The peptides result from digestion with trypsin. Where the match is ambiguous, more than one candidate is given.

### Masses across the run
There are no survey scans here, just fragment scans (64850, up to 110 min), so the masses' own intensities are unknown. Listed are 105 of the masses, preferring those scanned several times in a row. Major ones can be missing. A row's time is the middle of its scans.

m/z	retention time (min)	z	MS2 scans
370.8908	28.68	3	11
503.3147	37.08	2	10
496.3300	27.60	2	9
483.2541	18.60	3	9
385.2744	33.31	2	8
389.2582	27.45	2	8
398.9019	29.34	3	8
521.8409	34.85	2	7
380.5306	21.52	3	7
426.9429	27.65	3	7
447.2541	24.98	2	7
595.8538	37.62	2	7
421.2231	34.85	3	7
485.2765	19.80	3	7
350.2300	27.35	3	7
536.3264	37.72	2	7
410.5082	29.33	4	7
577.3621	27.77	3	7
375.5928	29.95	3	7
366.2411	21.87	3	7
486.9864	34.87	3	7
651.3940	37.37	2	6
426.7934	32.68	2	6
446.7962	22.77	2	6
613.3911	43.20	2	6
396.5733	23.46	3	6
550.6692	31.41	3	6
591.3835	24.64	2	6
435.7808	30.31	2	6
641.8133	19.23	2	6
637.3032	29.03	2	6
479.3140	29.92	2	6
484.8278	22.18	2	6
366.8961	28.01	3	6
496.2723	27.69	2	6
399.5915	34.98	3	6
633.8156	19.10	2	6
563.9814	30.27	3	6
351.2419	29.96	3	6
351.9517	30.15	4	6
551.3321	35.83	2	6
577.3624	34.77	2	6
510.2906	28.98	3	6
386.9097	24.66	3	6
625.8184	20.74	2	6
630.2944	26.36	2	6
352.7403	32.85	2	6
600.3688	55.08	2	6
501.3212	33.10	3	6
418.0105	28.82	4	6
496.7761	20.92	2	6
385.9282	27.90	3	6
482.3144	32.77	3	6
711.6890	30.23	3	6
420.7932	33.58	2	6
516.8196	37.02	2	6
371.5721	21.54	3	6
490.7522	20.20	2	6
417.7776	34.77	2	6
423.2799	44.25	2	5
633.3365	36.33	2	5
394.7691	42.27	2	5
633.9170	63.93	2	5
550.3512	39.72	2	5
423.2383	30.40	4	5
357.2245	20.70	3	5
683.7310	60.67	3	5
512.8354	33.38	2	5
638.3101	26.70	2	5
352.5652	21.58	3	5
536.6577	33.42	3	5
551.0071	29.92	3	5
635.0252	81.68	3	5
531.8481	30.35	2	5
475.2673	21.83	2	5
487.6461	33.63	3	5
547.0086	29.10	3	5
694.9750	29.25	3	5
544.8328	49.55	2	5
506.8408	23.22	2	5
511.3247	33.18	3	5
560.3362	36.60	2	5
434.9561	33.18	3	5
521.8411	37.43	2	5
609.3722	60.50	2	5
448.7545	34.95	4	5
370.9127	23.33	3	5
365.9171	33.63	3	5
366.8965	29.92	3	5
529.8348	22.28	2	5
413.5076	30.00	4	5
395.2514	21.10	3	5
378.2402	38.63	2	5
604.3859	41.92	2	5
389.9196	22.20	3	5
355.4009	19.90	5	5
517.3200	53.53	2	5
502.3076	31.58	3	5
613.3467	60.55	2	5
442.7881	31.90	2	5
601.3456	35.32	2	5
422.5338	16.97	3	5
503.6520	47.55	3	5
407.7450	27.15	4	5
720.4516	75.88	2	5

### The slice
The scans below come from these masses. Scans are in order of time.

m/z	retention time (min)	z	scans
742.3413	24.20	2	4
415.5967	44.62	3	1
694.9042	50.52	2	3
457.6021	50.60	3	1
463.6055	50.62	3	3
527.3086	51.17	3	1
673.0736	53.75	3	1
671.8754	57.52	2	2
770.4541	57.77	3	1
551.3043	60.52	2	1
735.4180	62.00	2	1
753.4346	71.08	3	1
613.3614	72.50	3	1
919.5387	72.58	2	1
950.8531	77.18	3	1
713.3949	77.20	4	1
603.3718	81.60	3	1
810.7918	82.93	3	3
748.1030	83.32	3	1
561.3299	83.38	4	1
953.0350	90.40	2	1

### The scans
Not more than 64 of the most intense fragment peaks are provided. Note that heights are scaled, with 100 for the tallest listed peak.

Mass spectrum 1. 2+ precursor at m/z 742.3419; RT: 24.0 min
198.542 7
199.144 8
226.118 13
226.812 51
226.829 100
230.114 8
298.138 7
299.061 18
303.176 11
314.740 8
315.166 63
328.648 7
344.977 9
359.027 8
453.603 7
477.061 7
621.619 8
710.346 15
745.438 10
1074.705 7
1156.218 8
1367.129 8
Proposed sequence: unknown

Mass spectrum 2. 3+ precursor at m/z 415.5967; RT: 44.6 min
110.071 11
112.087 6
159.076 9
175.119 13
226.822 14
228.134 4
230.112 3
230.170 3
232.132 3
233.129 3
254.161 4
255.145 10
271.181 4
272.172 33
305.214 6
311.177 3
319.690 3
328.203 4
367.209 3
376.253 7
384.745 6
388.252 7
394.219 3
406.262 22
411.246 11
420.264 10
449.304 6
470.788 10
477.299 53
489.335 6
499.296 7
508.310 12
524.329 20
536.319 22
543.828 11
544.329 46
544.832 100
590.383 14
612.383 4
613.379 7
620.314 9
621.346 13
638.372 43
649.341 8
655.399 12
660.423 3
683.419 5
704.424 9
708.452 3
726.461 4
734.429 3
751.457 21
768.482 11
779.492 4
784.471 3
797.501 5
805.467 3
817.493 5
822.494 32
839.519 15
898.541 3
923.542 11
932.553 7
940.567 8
Proposed sequence: [TMTpro]-TALNLRPR 99%
Ion assignments:
110.071 11 ?
112.087 6 imm. R-NH3
159.076 9 ?
175.119 13 y1
226.822 14 ?
228.134 4 internal LN
230.112 3 ?
230.170 3 ?
232.132 3 ?
233.129 3 ?
254.161 4 y2-H2O
255.145 10 y2-NH3
271.181 4 y4++
272.172 33 y2
305.214 6 whole tag
311.177 3 ?
319.690 3 y5-NH3++
328.203 4 y5++
367.209 3 ?
376.253 7 ?
384.745 6 y6++
388.252 7 ?
394.219 3 ?
406.262 22 b1
411.246 11 y3-NH3
420.264 10 y7++
449.304 6 a2
470.788 10 ?
477.299 53 b2
489.335 6 ?
499.296 7 ?
508.310 12 ?
524.329 20 y4-NH3
536.319 22 ?
543.828 11 ?
544.329 46 ?
544.832 100 ?
590.383 14 b3
612.383 4 ?
613.379 7 ?
620.314 9 ?
621.346 13 ?
638.372 43 y5-NH3
649.341 8 ?
655.399 12 y5
660.423 3 ?
683.419 5 ?
704.424 9 b4
708.452 3 ?
726.461 4 ?
734.429 3 ?
751.457 21 y6-NH3
768.482 11 y6
779.492 4 ?
784.471 3 ?
797.501 5 ?
805.467 3 ?
817.493 5 ?
822.494 32 y7-NH3
839.519 15 y7
898.541 3 ?
923.542 11 ?
932.553 7 ?
940.567 8 ?

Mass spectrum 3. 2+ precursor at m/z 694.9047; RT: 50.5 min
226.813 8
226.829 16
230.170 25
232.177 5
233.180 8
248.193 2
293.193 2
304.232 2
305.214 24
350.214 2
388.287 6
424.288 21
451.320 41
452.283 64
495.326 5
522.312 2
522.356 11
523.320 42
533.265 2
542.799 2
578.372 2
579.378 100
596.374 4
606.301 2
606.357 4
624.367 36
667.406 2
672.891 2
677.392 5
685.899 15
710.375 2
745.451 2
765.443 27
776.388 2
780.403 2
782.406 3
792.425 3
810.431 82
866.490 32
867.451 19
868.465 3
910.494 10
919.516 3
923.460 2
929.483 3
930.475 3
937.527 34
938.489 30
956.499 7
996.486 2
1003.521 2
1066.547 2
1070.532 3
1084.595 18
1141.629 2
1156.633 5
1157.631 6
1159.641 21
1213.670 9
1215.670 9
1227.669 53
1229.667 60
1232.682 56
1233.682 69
Proposed sequence: [TMTpro]-FATADGAK[TMTpro] 99%
Ion assignments:
226.813 8 ?
226.829 16 ?
230.170 25 ?
232.177 5 ?
233.180 8 ?
248.193 2 ?
293.193 2 ?
304.232 2 ?
305.214 24 whole tag
350.214 2 ?
388.287 6 ?
424.288 21 a1
451.320 41 y1
452.283 64 b1
495.326 5 a2
522.312 2 ?
522.356 11 y2
523.320 42 b2
533.265 2 ?
542.799 2 ?
578.372 2 ?
579.378 100 y3
596.374 4 a3
606.301 2 ?
606.357 4 b3-H2O
624.367 36 b3
667.406 2 ?
672.891 2 ?
677.392 5 b4-H2O
685.899 15 precursor-H2O++
710.375 2 ?
745.451 2 ?
765.443 27 y5
776.388 2 ?
780.403 2 ?
782.406 3 ?
792.425 3 b5-H2O
810.431 82 b5
866.490 32 y6
867.451 19 b6
868.465 3 ?
910.494 10 a7
919.516 3 y7-H2O
923.460 2 ?
929.483 3 ?
930.475 3 ?
937.527 34 y7
938.489 30 b7
956.499 7 ?
996.486 2 ?
1003.521 2 ?
1066.547 2 ?
1070.532 3 ?
1084.595 18 ?
1141.629 2 ?
1156.633 5 ?
1157.631 6 ?
1159.641 21 ?
1213.670 9 ?
1215.670 9 ?
1227.669 53 ?
1229.667 60 ?
1232.682 56 ?
1233.682 69 ?

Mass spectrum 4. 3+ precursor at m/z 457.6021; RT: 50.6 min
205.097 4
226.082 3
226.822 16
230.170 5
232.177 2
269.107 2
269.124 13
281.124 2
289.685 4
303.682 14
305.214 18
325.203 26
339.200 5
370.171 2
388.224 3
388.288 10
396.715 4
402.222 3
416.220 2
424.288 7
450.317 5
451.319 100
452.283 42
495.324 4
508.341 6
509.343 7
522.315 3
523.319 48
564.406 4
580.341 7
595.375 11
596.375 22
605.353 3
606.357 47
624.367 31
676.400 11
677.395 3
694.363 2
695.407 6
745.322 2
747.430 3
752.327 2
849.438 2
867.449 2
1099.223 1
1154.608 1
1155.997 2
Proposed sequence: no peptide assigned

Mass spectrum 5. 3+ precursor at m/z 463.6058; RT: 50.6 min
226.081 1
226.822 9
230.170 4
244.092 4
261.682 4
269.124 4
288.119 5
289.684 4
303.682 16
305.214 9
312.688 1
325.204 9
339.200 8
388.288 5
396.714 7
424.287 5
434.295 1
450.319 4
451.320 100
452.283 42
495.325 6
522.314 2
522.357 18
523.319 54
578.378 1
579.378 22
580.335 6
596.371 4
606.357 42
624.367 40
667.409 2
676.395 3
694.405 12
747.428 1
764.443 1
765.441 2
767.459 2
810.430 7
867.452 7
The same neutral mass as scan 3, in a different charge state and at about the same time. Shared peaks include that scan's b2, b3, b5, b6, y1, y2, y3 and y5.
Proposed sequence: [TMTpro]-FATADGAK[TMTpro] 99%
Ion assignments:
226.081 1 ?
226.822 9 ?
230.170 4 ?
244.092 4 internal ADG
261.682 4 y2++
269.124 4 ?
288.119 5 internal TAD
289.684 4 ?
303.682 16 ?
305.214 9 whole tag
312.688 1 ?
325.204 9 ?
339.200 8 ?
388.288 5 ?
396.714 7 ?
424.287 5 a1
434.295 1 y1-NH3
450.319 4 ?
451.320 100 y1
452.283 42 b1
495.325 6 a2
522.314 2 ?
522.357 18 y2
523.319 54 b2
578.378 1 ?
579.378 22 y3
580.335 6 ?
596.371 4 a3
606.357 42 b3-H2O
624.367 40 b3
667.409 2 ?
676.395 3 y4-H2O
694.405 12 y4
747.428 1 y5-H2O
764.443 1 ?
765.441 2 y5
767.459 2 ?
810.430 7 b5
867.452 7 b6

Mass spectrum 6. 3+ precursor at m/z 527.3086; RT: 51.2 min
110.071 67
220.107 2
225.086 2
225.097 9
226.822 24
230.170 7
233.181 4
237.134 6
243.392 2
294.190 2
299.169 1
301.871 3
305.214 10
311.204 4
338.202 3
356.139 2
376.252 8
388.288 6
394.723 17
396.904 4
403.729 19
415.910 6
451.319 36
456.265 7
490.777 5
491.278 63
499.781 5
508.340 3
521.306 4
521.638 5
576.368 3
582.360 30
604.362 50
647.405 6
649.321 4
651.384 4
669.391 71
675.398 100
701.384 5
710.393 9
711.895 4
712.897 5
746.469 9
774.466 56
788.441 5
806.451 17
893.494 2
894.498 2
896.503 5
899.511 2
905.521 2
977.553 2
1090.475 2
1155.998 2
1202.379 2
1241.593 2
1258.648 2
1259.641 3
Proposed sequence: [TMTpro]-ADIAVHSMK[TMTpro] 99%
Ion assignments:
110.071 67 imm. H
220.107 2 ?
225.086 2 ?
225.097 9 internal HS
226.822 24 ?
230.170 7 ?
233.181 4 ?
237.134 6 internal VH
243.392 2 ?
294.190 2 ?
299.169 1 ?
301.871 3 ?
305.214 10 whole tag
311.204 4 ?
338.202 3 ?
356.139 2 internal HSM
376.252 8 b1
388.288 6 ?
394.723 17 y4-H2O++
396.904 4 ?
403.729 19 y4++
415.910 6 ?
451.319 36 y1
456.265 7 b6++
490.777 5 b7-H2O++
491.278 63 b2
499.781 5 b7++
508.340 3 ?
521.306 4 precursor-H2O+++
521.638 5 precursor-NH3+++
576.368 3 a3
582.360 30 y2
604.362 50 b3
647.405 6 a4
649.321 4 ?
651.384 4 y3-H2O
669.391 71 y3
675.398 100 b4
701.384 5 ?
710.393 9 ?
711.895 4 ?
712.897 5 ?
746.469 9 a5
774.466 56 b5
788.441 5 y4-H2O
806.451 17 y4
893.494 2 ?
894.498 2 ?
896.503 5 ?
899.511 2 ?
905.521 2 y5
977.553 2 ?
1090.475 2 ?
1155.998 2 ?
1202.379 2 ?
1241.593 2 ?
1258.648 2 ?
1259.641 3 ?

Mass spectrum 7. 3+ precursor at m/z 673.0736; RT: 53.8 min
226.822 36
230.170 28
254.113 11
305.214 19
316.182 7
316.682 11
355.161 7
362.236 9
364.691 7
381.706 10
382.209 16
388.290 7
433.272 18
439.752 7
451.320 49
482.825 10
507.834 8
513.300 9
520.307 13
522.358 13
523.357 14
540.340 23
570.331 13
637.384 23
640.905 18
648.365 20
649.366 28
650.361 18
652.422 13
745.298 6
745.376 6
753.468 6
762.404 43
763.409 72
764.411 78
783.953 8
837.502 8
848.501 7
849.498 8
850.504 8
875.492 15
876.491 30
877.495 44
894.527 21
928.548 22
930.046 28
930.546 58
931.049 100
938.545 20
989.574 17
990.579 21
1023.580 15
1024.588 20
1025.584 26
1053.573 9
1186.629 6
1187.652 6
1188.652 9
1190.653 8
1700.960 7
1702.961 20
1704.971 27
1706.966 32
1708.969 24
Proposed sequence: [TMTpro]-GGLK[TMTpro]DTSLGEK[TMTpro] 90%
Ion assignments:
226.822 36 ?
230.170 28 ?
254.113 11 ?
305.214 19 whole tag
316.182 7 ?
316.682 11 ?
355.161 7 ?
362.236 9 b1
364.691 7 ?
381.706 10 ?
382.209 16 ?
388.290 7 ?
433.272 18 ?
439.752 7 ?
451.320 49 y1
482.825 10 b4++
507.834 8 ?
513.300 9 ?
520.307 13 ?
522.358 13 ?
523.357 14 ?
540.340 23 b5++
570.331 13 ?
637.384 23 y3
640.905 18 ?
648.365 20 ?
649.366 28 ?
650.361 18 ?
652.422 13 ?
745.298 6 ?
745.376 6 ?
753.468 6 ?
762.404 43 ?
763.409 72 ?
764.411 78 ?
783.953 8 b10++
837.502 8 y5
848.501 7 ?
849.498 8 ?
850.504 8 ?
875.492 15 ?
876.491 30 ?
877.495 44 ?
894.527 21 ?
928.548 22 ?
930.046 28 ?
930.546 58 ?
931.049 100 ?
938.545 20 y6
989.574 17 ?
990.579 21 ?
1023.580 15 ?
1024.588 20 ?
1025.584 26 ?
1053.573 9 y7
1186.629 6 ?
1187.652 6 ?
1188.652 9 ?
1190.653 8 ?
1700.960 7 ?
1702.961 20 ?
1704.971 27 ?
1706.966 32 ?
1708.969 24 ?

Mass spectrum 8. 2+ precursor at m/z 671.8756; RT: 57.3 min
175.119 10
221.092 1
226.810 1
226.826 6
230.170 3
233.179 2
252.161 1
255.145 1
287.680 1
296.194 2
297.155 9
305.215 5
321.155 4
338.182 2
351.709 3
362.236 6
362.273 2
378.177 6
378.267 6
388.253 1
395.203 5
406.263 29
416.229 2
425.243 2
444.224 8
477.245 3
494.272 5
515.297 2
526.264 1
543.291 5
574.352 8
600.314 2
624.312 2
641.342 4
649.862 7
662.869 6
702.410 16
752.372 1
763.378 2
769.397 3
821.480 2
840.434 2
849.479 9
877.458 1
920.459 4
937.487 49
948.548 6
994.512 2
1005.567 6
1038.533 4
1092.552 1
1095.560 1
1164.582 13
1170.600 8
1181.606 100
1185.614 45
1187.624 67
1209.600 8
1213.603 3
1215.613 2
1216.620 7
Proposed sequence: [TMTpro]-TPAQFVGYR 99%
Ion assignments:
175.119 10 y1
221.092 1 ?
226.810 1 ?
226.826 6 ?
230.170 3 ?
233.179 2 ?
252.161 1 ?
255.145 1 ?
287.680 1 ?
296.194 2 ?
297.155 9 internal PAQ
305.215 5 whole tag
321.155 4 y2-NH3
338.182 2 y2
351.709 3 ?
362.236 6 ?
362.273 2 ?
378.177 6 y3-NH3
378.267 6 a1
388.253 1 ?
395.203 5 y3
406.263 29 b1
416.229 2 ?
425.243 2 ?
444.224 8 internal PAQF
477.245 3 y4-NH3
494.272 5 y4
515.297 2 ?
526.264 1 ?
543.291 5 internal PAQFV
574.352 8 b3
600.314 2 internal PAQFVG
624.312 2 y5-NH3
641.342 4 y5
649.862 7 ?
662.869 6 precursor-H2O++
702.410 16 b4
752.372 1 y6-NH3
763.378 2 ?
769.397 3 y6
821.480 2 a5
840.434 2 y7
849.479 9 b5
877.458 1 ?
920.459 4 y8-NH3
937.487 49 y8
948.548 6 b6
994.512 2 ?
1005.567 6 b7
1038.533 4 ?
1092.552 1 ?
1095.560 1 ?
1164.582 13 ?
1170.600 8 ?
1181.606 100 ?
1185.614 45 ?
1187.624 67 ?
1209.600 8 ?
1213.603 3 ?
1215.613 2 ?
1216.620 7 ?

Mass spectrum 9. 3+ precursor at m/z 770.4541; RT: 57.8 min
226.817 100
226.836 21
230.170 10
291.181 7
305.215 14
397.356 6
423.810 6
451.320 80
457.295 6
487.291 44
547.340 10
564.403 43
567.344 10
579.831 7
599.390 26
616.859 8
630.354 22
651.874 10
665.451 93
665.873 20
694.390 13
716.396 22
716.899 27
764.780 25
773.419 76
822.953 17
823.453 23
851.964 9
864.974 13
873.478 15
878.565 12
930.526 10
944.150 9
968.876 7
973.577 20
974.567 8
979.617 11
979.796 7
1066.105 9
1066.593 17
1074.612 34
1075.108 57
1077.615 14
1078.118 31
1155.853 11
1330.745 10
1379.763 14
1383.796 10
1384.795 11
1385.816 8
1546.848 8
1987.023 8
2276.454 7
Proposed sequence: [TMTpro]-GRLQVDAGGTATNVTLK[TMTpro] 99%
Ion assignments:
226.817 100 ?
226.836 21 ?
230.170 10 ?
291.181 7 ?
305.215 14 whole tag
397.356 6 ?
423.810 6 ?
451.320 80 y1
457.295 6 ?
487.291 44 b6++
547.340 10 ?
564.403 43 y2
567.344 10 y8-H2O++
579.831 7 b9++
599.390 26 ?
616.859 8 ?
630.354 22 b10++
651.874 10 ?
665.451 93 y3
665.873 20 b11++
694.390 13 ?
716.396 22 b12++
716.899 27 b12++ M+1
764.780 25 precursor-NH3+++
773.419 76 b13++
822.953 17 b14++
823.453 23 b14++ M+1
851.964 9 ?
864.974 13 ?
873.478 15 b15++
878.565 12 y5
930.526 10 ?
944.150 9 ?
968.876 7 ?
973.577 20 b6
974.567 8 y16++
979.617 11 y6
979.796 7 ?
1066.105 9 ?
1066.593 17 ?
1074.612 34 ?
1075.108 57 ?
1077.615 14 ?
1078.118 31 ?
1155.853 11 ?
1330.745 10 b11
1379.763 14 ?
1383.796 10 ?
1384.795 11 ?
1385.816 8 ?
1546.848 8 ?
1987.023 8 ?
2276.454 7 ?

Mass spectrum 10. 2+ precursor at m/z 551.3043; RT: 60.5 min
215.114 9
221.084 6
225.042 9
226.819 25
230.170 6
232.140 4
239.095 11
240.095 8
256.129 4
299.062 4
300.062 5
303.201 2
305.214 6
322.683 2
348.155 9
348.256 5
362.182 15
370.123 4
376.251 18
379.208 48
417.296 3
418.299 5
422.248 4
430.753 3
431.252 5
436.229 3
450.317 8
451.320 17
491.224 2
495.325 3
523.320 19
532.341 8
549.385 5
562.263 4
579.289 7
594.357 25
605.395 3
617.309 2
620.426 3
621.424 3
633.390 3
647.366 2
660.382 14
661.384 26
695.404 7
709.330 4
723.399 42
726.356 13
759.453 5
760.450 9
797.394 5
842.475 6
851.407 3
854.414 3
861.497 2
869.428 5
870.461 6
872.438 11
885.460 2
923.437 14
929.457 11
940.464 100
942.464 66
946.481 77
Proposed sequence: [TMTpro]-AFAEFGR 99%
Ion assignments:
215.114 9 y2-NH3
221.084 6 ?
225.042 9 ?
226.819 25 ?
230.170 6 ?
232.140 4 y2
239.095 11 ?
240.095 8 ?
256.129 4 ?
299.062 4 ?
300.062 5 ?
303.201 2 ?
305.214 6 whole tag
322.683 2 ?
348.155 9 internal FAE
348.256 5 a1
362.182 15 y3-NH3
370.123 4 ?
376.251 18 b1
379.208 48 y3
417.296 3 ?
418.299 5 ?
422.248 4 ?
430.753 3 ?
431.252 5 ?
436.229 3 ?
450.317 8 ?
451.320 17 ?
491.224 2 y4-NH3
495.325 3 a2
523.320 19 b2
532.341 8 ?
549.385 5 ?
562.263 4 y5-NH3
579.289 7 y5
594.357 25 b3
605.395 3 ?
617.309 2 ?
620.426 3 ?
621.424 3 ?
633.390 3 ?
647.366 2 ?
660.382 14 ?
661.384 26 ?
695.404 7 a4
709.330 4 y6-NH3
723.399 42 b4
726.356 13 y6
759.453 5 ?
760.450 9 ?
797.394 5 ?
842.475 6 a5
851.407 3 ?
854.414 3 ?
861.497 2 ?
869.428 5 ?
870.461 6 b5
872.438 11 ?
885.460 2 ?
923.437 14 ?
929.457 11 ?
940.464 100 ?
942.464 66 ?
946.481 77 ?

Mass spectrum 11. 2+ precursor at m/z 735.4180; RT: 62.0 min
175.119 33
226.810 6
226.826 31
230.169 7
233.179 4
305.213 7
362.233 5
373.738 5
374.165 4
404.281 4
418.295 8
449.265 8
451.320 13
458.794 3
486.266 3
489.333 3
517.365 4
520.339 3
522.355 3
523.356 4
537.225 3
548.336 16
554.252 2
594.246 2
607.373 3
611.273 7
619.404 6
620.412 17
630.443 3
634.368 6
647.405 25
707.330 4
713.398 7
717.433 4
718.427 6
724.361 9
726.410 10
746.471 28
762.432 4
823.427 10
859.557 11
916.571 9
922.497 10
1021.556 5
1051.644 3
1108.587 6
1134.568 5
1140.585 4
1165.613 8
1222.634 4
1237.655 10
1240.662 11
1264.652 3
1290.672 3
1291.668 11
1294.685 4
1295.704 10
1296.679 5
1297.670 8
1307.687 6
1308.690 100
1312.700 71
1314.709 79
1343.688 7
Proposed sequence: [TMTpro]-GSVVVLGYTDR 99%
Ion assignments:
175.119 33 y1
226.810 6 ?
226.826 31 ?
230.169 7 ?
233.179 4 ?
305.213 7 whole tag
362.233 5 b1
373.738 5 ?
374.165 4 y3-NH3
404.281 4 ?
418.295 8 ?
449.265 8 b2
451.320 13 ?
458.794 3 ?
486.266 3 ?
489.333 3 ?
517.365 4 ?
520.339 3 a3
522.355 3 ?
523.356 4 ?
537.225 3 y4-NH3
548.336 16 b3
554.252 2 y4
594.246 2 y5-NH3
607.373 3 ?
611.273 7 y5
619.404 6 a4
620.412 17 ?
630.443 3 ?
634.368 6 ?
647.405 25 b4
707.330 4 y6-NH3
713.398 7 ?
717.433 4 ?
718.427 6 ?
724.361 9 y6
726.410 10 precursor-H2O++
746.471 28 b5
762.432 4 ?
823.427 10 y7
859.557 11 b6
916.571 9 b7
922.497 10 y8
1021.556 5 y9
1051.644 3 ?
1108.587 6 y10
1134.568 5 ?
1140.585 4 ?
1165.613 8 ?
1222.634 4 ?
1237.655 10 ?
1240.662 11 ?
1264.652 3 ?
1290.672 3 ?
1291.668 11 ?
1294.685 4 ?
1295.704 10 b10
1296.679 5 ?
1297.670 8 ?
1307.687 6 ?
1308.690 100 ?
1312.700 71 ?
1314.709 79 ?
1343.688 7 ?

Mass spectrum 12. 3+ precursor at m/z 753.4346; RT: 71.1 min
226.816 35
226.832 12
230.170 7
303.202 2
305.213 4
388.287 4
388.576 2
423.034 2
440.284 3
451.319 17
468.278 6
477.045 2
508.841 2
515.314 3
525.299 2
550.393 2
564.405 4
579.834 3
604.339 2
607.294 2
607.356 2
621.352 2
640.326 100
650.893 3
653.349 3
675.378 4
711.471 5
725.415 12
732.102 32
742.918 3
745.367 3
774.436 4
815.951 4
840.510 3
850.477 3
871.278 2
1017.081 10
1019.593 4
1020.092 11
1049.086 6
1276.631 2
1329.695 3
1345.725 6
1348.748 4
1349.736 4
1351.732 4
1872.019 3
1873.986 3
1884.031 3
Proposed sequence: [TMTpro]-YEK[TMTpro]EM[Oxidation]IEFLK[TMTpro] 90%
Ion assignments:
226.816 35 ?
226.832 12 ?
230.170 7 ?
303.202 2 ?
305.213 4 whole tag
388.287 4 ?
388.576 2 ?
423.034 2 ?
440.284 3 a1
451.319 17 y1
468.278 6 b1
477.045 2 ?
508.841 2 ?
515.314 3 b3++
525.299 2 ?
550.393 2 ?
564.405 4 y2
579.834 3 b4++
604.339 2 ?
607.294 2 ?
607.356 2 ?
621.352 2 ?
640.326 100 ?
650.893 3 ?
653.349 3 b5++
675.378 4 ?
711.471 5 y3
725.415 12 ?
732.102 32 precursor-CH4SO+++
742.918 3 ?
745.367 3 ?
774.436 4 ?
815.951 4 ?
840.510 3 y4
850.477 3 ?
871.278 2 ?
1017.081 10 ?
1019.593 4 ?
1020.092 11 ?
1049.086 6 ?
1276.631 2 ?
1329.695 3 ?
1345.725 6 ?
1348.748 4 ?
1349.736 4 ?
1351.732 4 ?
1872.019 3 ?
1873.986 3 ?
1884.031 3 ?

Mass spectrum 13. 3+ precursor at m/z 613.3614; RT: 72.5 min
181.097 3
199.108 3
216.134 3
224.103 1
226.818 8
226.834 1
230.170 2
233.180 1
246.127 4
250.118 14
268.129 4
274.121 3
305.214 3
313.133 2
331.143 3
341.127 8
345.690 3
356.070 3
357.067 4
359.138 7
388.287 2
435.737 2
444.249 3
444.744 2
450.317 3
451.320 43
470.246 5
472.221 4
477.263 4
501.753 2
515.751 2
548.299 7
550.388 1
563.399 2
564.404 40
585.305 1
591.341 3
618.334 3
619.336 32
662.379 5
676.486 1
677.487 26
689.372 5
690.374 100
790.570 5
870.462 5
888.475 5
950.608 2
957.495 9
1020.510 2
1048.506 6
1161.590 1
Proposed sequence: [TMTpro]-GDAAAPTC[Carbamidomethyl]ILLK[TMTpro] 99%
Ion assignments:
181.097 3 internal PT-H2O
199.108 3 internal PT
216.134 3 ?
224.103 1 ?
226.818 8 ?
226.834 1 ?
230.170 2 ?
233.180 1 ?
246.127 4 internal C[Carbamidomethyl]I-CO
250.118 14 ?
268.129 4 ?
274.121 3 internal C[Carbamidomethyl]I
305.214 3 whole tag
313.133 2 ?
331.143 3 ?
341.127 8 internal PTC[Carbamidomethyl]-H2O
345.690 3 ?
356.070 3 ?
357.067 4 ?
359.138 7 internal PTC[Carbamidomethyl]
388.287 2 ?
435.737 2 ?
444.249 3 ?
444.744 2 ?
450.317 3 ?
451.320 43 y1
470.246 5 ?
472.221 4 internal PTC[Carbamidomethyl]I
477.263 4 b2
501.753 2 ?
515.751 2 ?
548.299 7 b3
550.388 1 ?
563.399 2 ?
564.404 40 y2
585.305 1 internal PTC[Carbamidomethyl]IL
591.341 3 a4
618.334 3 ?
619.336 32 b4
662.379 5 a5
676.486 1 ?
677.487 26 y3
689.372 5 ?
690.374 100 b5
790.570 5 y4
870.462 5 b7-H2O
888.475 5 b7
950.608 2 y5
957.495 9 ?
1020.510 2 a8
1048.506 6 b8
1161.590 1 b9

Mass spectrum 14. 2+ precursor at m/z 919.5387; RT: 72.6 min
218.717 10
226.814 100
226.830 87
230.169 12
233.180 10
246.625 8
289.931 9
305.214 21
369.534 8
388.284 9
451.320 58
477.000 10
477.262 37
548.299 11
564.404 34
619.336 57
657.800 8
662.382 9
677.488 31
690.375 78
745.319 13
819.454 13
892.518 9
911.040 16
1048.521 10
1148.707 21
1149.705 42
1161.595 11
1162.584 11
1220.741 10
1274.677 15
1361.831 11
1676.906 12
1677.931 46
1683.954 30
The same neutral mass as scan 13, at another charge and at about the same time. The peaks in common include scan 13's b2, b3, b4, b5, b9, y1, y2 and y3.
Proposed sequence: [TMTpro]-GDAAAPTC[Carbamidomethyl]ILLK[TMTpro] 99%
Ion assignments:
218.717 10 ?
226.814 100 ?
226.830 87 ?
230.169 12 ?
233.180 10 ?
246.625 8 ?
289.931 9 ?
305.214 21 whole tag
369.534 8 ?
388.284 9 ?
451.320 58 y1
477.000 10 ?
477.262 37 b2
548.299 11 b3
564.404 34 y2
619.336 57 b4
657.800 8 ?
662.382 9 a5
677.488 31 y3
690.375 78 b5
745.319 13 ?
819.454 13 ?
892.518 9 ?
911.040 16 ?
1048.521 10 ?
1148.707 21 y7
1149.705 42 ?
1161.595 11 b9
1162.584 11 ?
1220.741 10 ?
1274.677 15 b10
1361.831 11 y10
1676.906 12 ?
1677.931 46 ?
1683.954 30 ?

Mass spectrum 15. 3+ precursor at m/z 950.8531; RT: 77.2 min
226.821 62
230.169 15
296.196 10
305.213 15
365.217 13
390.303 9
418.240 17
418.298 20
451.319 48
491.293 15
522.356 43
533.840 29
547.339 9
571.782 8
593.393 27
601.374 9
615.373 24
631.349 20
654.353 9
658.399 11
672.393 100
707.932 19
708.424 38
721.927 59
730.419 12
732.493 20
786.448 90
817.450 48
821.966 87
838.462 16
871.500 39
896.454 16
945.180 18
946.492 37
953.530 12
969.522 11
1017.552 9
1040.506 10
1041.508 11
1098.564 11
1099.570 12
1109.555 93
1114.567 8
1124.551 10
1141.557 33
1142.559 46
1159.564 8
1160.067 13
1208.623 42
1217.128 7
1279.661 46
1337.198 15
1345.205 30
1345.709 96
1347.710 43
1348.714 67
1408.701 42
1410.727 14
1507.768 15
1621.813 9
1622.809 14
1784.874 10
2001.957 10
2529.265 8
Proposed sequence: [TMTpro]-LK[TMTpro]SEYNVEAVYESVNVATAR 99%
Ion assignments:
226.821 62 ?
230.169 15 ?
296.196 10 ?
305.213 15 whole tag
365.217 13 ?
390.303 9 a1
418.240 17 y4
418.298 20 b1
451.319 48 ?
491.293 15 ?
522.356 43 ?
533.840 29 b4++
547.339 9 ?
571.782 8 ?
593.393 27 ?
601.374 9 ?
615.373 24 b5++
631.349 20 y6
654.353 9 ?
658.399 11 ?
672.393 100 b6++
707.932 19 ?
708.424 38 ?
721.927 59 b7++
730.419 12 y7
732.493 20 ?
786.448 90 b8++
817.450 48 y8
821.966 87 b9++
838.462 16 ?
871.500 39 b10++
896.454 16 ?
945.180 18 precursor-NH3+++
946.492 37 y9
953.530 12 ?
969.522 11 ?
1017.552 9 b12++
1040.506 10 ?
1041.508 11 ?
1098.564 11 ?
1099.570 12 ?
1109.555 93 y10
1114.567 8 ?
1124.551 10 ?
1141.557 33 ?
1142.559 46 ?
1159.564 8 ?
1160.067 13 ?
1208.623 42 y11
1217.128 7 y19++
1279.661 46 y12
1337.198 15 ?
1345.205 30 ?
1345.709 96 ?
1347.710 43 ?
1348.714 67 ?
1408.701 42 y13
1410.727 14 ?
1507.768 15 y14
1621.813 9 y15
1622.809 14 y15 M+1
1784.874 10 y16
2001.957 10 ?
2529.265 8 ?

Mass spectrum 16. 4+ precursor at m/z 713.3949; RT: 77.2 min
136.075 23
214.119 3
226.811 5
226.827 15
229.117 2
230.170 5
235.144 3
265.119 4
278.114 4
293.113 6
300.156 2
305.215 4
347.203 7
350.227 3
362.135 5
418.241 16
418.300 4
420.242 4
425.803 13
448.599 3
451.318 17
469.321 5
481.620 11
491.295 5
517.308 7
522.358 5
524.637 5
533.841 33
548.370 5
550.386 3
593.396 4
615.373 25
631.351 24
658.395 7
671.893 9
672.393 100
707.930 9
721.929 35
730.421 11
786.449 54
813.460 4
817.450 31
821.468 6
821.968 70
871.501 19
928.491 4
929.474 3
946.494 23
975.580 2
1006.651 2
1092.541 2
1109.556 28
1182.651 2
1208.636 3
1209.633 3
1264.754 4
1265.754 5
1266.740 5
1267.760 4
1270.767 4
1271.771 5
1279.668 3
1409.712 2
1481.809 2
The same neutral mass as scan 15, at another charge and at about the same time. Shared peaks include scan 15's y4, y6, y7, y8, y9, y10, y11 and y12.
Proposed sequence: [TMTpro]-LK[TMTpro]SEYNVEAVYESVNVATAR 99%
Ion assignments:
136.075 23 imm. Y
214.119 3 internal NV
226.811 5 ?
226.827 15 ?
229.117 2 internal VE
230.170 5 ?
235.144 3 ?
265.119 4 internal EY-CO
278.114 4 internal YN
293.113 6 internal EY
300.156 2 internal VEA
305.215 4 whole tag
347.203 7 y3
350.227 3 ?
362.135 5 ?
418.241 16 y4
418.300 4 b1
420.242 4 ?
425.803 13 b2++
448.599 3 ?
451.318 17 ?
469.321 5 b3++
481.620 11 ?
491.295 5 ?
517.308 7 y5
522.358 5 ?
524.637 5 ?
533.841 33 b4++
548.370 5 ?
550.386 3 ?
593.396 4 ?
615.373 25 b5++
631.351 24 y6
658.395 7 ?
671.893 9 ?
672.393 100 b6++
707.930 9 ?
721.929 35 b7++
730.421 11 y7
786.449 54 b8++
813.460 4 b9-NH3++
817.450 31 y8
821.468 6 ?
821.968 70 b9++
871.501 19 b10++
928.491 4 y9-H2O
929.474 3 y9-NH3
946.494 23 y9
975.580 2 ?
1006.651 2 ?
1092.541 2 y10-NH3
1109.556 28 y10
1182.651 2 ?
1208.636 3 y11
1209.633 3 y11 M+1
1264.754 4 ?
1265.754 5 ?
1266.740 5 ?
1267.760 4 ?
1270.767 4 ?
1271.771 5 ?
1279.668 3 y12
1409.712 2 ?
1481.809 2 ?

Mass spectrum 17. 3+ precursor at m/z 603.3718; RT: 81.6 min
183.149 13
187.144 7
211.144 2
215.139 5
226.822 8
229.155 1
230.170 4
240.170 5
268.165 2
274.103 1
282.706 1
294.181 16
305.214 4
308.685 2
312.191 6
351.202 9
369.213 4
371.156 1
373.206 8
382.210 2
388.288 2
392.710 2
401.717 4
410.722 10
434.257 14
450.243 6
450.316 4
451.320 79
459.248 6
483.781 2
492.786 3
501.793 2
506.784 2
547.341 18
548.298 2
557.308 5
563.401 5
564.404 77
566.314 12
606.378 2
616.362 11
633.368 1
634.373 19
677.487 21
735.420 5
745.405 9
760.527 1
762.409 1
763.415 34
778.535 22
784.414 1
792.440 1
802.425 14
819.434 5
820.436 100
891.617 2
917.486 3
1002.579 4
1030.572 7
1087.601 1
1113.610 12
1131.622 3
Proposed sequence: [TMTpro]-ELSEGPITLIK[TMTpro] 99%
Ion assignments:
183.149 13 internal PI-CO
187.144 7 internal IT-CO
211.144 2 internal PI
215.139 5 internal IT
226.822 8 ?
229.155 1 ?
230.170 4 ?
240.170 5 ?
268.165 2 internal GPI
274.103 1 internal SEG
282.706 1 y2++
294.181 16 internal PIT-H2O
305.214 4 whole tag
308.685 2 ?
312.191 6 internal PIT
351.202 9 ?
369.213 4 internal GPIT
371.156 1 internal SEGP
373.206 8 ?
382.210 2 ?
388.288 2 ?
392.710 2 ?
401.717 4 ?
410.722 10 ?
434.257 14 b1
450.243 6 ?
450.316 4 ?
451.320 79 y1
459.248 6 ?
483.781 2 ?
492.786 3 ?
501.793 2 ?
506.784 2 ?
547.341 18 b2
548.298 2 ?
557.308 5 ?
563.401 5 ?
564.404 77 y2
566.314 12 ?
606.378 2 a3
616.362 11 b3-H2O
633.368 1 ?
634.373 19 b3
677.487 21 y3
735.420 5 a4
745.405 9 b4-H2O
760.527 1 y4-H2O
762.409 1 ?
763.415 34 b4
778.535 22 y4
784.414 1 ?
792.440 1 a5
802.425 14 b5-H2O
819.434 5 ?
820.436 100 b5
891.617 2 y5
917.486 3 b6
1002.579 4 a7
1030.572 7 b7
1087.601 1 ?
1113.610 12 b8-H2O
1131.622 3 b8

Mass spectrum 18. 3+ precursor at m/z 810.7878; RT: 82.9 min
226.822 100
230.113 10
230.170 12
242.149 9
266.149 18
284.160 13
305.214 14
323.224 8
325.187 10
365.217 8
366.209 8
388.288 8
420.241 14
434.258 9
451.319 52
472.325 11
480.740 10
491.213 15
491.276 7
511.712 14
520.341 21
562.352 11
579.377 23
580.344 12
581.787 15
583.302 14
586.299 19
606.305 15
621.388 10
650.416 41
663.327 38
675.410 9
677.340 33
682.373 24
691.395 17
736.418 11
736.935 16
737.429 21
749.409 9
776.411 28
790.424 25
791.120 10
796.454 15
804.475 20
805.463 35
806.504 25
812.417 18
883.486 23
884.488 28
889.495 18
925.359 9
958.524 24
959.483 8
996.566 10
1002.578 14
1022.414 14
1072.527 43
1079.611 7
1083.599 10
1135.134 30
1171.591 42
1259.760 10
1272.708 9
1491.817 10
Proposed sequence: [TMTpro]-DYVEFNVPVSVAGVAQK[TMTpro] 99%
Ion assignments:
226.822 100 ?
230.113 10 ?
230.170 12 ?
242.149 9 ?
266.149 18 internal PVS-H2O
284.160 13 internal PVS
305.214 14 whole tag
323.224 8 ?
325.187 10 ?
365.217 8 ?
366.209 8 ?
388.288 8 ?
420.241 14 b1
434.258 9 ?
451.319 52 y1
472.325 11 ?
480.740 10 ?
491.213 15 ?
491.276 7 ?
511.712 14 ?
520.341 21 ?
562.352 11 y2-NH3
579.377 23 y2
580.344 12 ?
581.787 15 ?
583.302 14 b2
586.299 19 ?
606.305 15 ?
621.388 10 ?
650.416 41 y3
663.327 38 ?
675.410 9 ?
677.340 33 ?
682.373 24 b3
691.395 17 ?
736.418 11 ?
736.935 16 y12++
737.429 21 ?
749.409 9 ?
776.411 28 ?
790.424 25 ?
791.120 10 ?
796.454 15 ?
804.475 20 ?
805.463 35 ?
806.504 25 y5
812.417 18 ?
883.486 23 ?
884.488 28 ?
889.495 18 ?
925.359 9 ?
958.524 24 ?
959.483 8 ?
996.566 10 ?
1002.578 14 ?
1022.414 14 ?
1072.527 43 b6
1079.611 7 ?
1083.599 10 ?
1135.134 30 ?
1171.591 42 b7
1259.760 10 y10
1272.708 9 ?
1491.817 10 ?

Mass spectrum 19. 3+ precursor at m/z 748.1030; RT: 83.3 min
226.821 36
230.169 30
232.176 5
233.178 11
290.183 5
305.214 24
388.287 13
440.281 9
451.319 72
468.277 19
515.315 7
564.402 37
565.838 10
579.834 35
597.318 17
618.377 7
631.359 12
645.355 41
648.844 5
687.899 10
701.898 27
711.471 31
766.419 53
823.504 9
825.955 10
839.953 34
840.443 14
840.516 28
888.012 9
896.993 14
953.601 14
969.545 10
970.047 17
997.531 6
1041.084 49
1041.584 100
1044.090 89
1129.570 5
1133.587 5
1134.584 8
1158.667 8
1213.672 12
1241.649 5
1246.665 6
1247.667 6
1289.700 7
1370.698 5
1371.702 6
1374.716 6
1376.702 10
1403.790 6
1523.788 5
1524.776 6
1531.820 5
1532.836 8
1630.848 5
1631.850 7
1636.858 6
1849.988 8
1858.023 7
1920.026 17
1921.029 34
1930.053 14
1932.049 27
Compared with scan 12, the neutral mass is about 15.99 Da lighter. Shared peaks include that scan's b1, b3++, b4++, y1, y2, y3 and y4. Shifted by that mass, divided by the ion's charge: that scan's b5++ to 645.355.
Proposed sequence: [TMTpro]-YEK[TMTpro]EMIEFLK[TMTpro] 99%
Ion assignments:
226.821 36 ?
230.169 30 ?
232.176 5 ?
233.178 11 ?
290.183 5 ?
305.214 24 whole tag
388.287 13 ?
440.281 9 a1
451.319 72 y1
468.277 19 b1
515.315 7 b3++
564.402 37 y2
565.838 10 ?
579.834 35 b4++
597.318 17 b2
618.377 7 ?
631.359 12 ?
645.355 41 b5++
648.844 5 ?
687.899 10 ?
701.898 27 b6++
711.471 31 y3
766.419 53 b7++
823.504 9 y8++
825.955 10 ?
839.953 34 b8++
840.443 14 ?
840.516 28 y4
888.012 9 y9++
896.993 14 ?
953.601 14 y5
969.545 10 ?
970.047 17 ?
997.531 6 ?
1041.084 49 ?
1041.584 100 ?
1044.090 89 ?
1129.570 5 ?
1133.587 5 ?
1134.584 8 ?
1158.667 8 b4
1213.672 12 y7
1241.649 5 ?
1246.665 6 ?
1247.667 6 ?
1289.700 7 b5
1370.698 5 ?
1371.702 6 ?
1374.716 6 ?
1376.702 10 ?
1403.790 6 ?
1523.788 5 ?
1524.776 6 ?
1531.820 5 b7
1532.836 8 b7 M+1
1630.848 5 ?
1631.850 7 ?
1636.858 6 ?
1849.988 8 ?
1858.023 7 ?
1920.026 17 ?
1921.029 34 ?
1930.053 14 ?
1932.049 27 ?

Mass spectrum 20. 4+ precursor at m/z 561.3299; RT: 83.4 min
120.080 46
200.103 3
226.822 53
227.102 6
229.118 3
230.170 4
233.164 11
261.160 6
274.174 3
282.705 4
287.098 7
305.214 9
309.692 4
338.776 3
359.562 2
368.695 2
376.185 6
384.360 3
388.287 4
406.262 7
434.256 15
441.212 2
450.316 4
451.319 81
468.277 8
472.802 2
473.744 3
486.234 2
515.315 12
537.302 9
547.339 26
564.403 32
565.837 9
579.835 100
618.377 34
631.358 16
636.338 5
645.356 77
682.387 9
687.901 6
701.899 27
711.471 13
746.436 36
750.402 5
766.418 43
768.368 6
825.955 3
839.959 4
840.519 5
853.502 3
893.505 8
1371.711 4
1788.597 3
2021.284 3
The same neutral mass as scan 19, in a different charge state and at about the same time. The peaks in common include scan 19's b5++, b6++, b7++, b8++, y1, y2, y3 and y4.
Proposed sequence: [TMTpro]-YEK[TMTpro]EMIEFLK[TMTpro] 99%
Ion assignments:
120.080 46 imm. F
200.103 3 ?
226.822 53 ?
227.102 6 ?
229.118 3 ?
230.170 4 ?
233.164 11 internal FL-CO
261.160 6 internal FL
274.174 3 ?
282.705 4 y2++
287.098 7 ?
305.214 9 whole tag
309.692 4 ?
338.776 3 ?
359.562 2 ?
368.695 2 ?
376.185 6 ?
384.360 3 ?
388.287 4 ?
406.262 7 ?
434.256 15 ?
441.212 2 ?
450.316 4 ?
451.319 81 y1
468.277 8 b1
472.802 2 ?
473.744 3 ?
486.234 2 ?
515.315 12 b3++
537.302 9 ?
547.339 26 ?
564.403 32 y2
565.837 9 ?
579.835 100 b4++
618.377 34 ?
631.358 16 ?
636.338 5 ?
645.356 77 b5++
682.387 9 ?
687.901 6 ?
701.899 27 b6++
711.471 13 y3
746.436 36 ?
750.402 5 ?
766.418 43 b7++
768.368 6 ?
825.955 3 ?
839.959 4 b8++
840.519 5 y4
853.502 3 ?
893.505 8 ?
1371.711 4 ?
1788.597 3 ?
2021.284 3 ?

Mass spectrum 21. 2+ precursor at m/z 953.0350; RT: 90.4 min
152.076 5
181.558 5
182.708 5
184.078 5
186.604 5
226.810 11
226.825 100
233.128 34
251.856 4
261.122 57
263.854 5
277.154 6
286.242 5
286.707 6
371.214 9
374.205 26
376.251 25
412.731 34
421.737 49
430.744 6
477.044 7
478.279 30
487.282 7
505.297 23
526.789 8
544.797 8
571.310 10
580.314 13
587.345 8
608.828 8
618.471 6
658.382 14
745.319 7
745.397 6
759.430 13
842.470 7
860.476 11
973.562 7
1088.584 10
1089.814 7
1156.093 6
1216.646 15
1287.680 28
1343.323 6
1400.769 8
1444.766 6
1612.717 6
Proposed sequence: [TMTpro]-APNATTIDAGAIPYLL 99%
Ion assignments:
152.076 5 ?
181.558 5 ?
182.708 5 ?
184.078 5 ?
186.604 5 ?
226.810 11 ?
226.825 100 ?
233.128 34 ?
251.856 4 ?
261.122 57 ?
263.854 5 ?
277.154 6 ?
286.242 5 ?
286.707 6 ?
371.214 9 ?
374.205 26 internal IPY
376.251 25 b1
412.731 34 ?
421.737 49 ?
430.744 6 ?
477.044 7 ?
478.279 30 ?
487.282 7 ?
505.297 23 y4
526.789 8 ?
544.797 8 ?
571.310 10 ?
580.314 13 ?
587.345 8 b3
608.828 8 ?
618.471 6 ?
658.382 14 b4
745.319 7 ?
745.397 6 ?
759.430 13 b5
842.470 7 b6-H2O
860.476 11 b6
973.562 7 b7
1088.584 10 b8
1089.814 7 ?
1156.093 6 ?
1216.646 15 b10
1287.680 28 b11
1343.323 6 ?
1400.769 8 b12
1444.766 6 ?
1612.717 6 ?

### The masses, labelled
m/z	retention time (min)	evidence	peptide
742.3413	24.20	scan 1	no label
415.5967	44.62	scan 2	[TMTpro]-TALNLRPR
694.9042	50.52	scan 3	[TMTpro]-FATADGAK[TMTpro]
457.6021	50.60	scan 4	no label
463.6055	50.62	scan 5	[TMTpro]-FATADGAK[TMTpro]
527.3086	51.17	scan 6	[TMTpro]-ADIAVHSMK[TMTpro]
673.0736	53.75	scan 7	[TMTpro]-GGLK[TMTpro]DTSLGEK[TMTpro]
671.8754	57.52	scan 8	[TMTpro]-TPAQFVGYR
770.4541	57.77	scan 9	[TMTpro]-GRLQVDAGGTATNVTLK[TMTpro]
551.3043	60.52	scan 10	[TMTpro]-AFAEFGR
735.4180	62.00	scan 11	[TMTpro]-GSVVVLGYTDR
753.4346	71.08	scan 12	[TMTpro]-YEK[TMTpro]EM[Oxidation]IEFLK[TMTpro]
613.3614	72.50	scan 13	[TMTpro]-GDAAAPTC[Carbamidomethyl]ILLK[TMTpro]
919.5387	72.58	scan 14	[TMTpro]-GDAAAPTC[Carbamidomethyl]ILLK[TMTpro]
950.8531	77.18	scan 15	[TMTpro]-LK[TMTpro]SEYNVEAVYESVNVATAR
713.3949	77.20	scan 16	[TMTpro]-LK[TMTpro]SEYNVEAVYESVNVATAR
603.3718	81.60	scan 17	[TMTpro]-ELSEGPITLIK[TMTpro]
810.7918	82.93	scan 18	[TMTpro]-DYVEFNVPVSVAGVAQK[TMTpro]
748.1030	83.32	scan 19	[TMTpro]-YEK[TMTpro]EMIEFLK[TMTpro]
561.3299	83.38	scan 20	[TMTpro]-YEK[TMTpro]EMIEFLK[TMTpro]
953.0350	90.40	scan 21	[TMTpro]-APNATTIDAGAIPYLL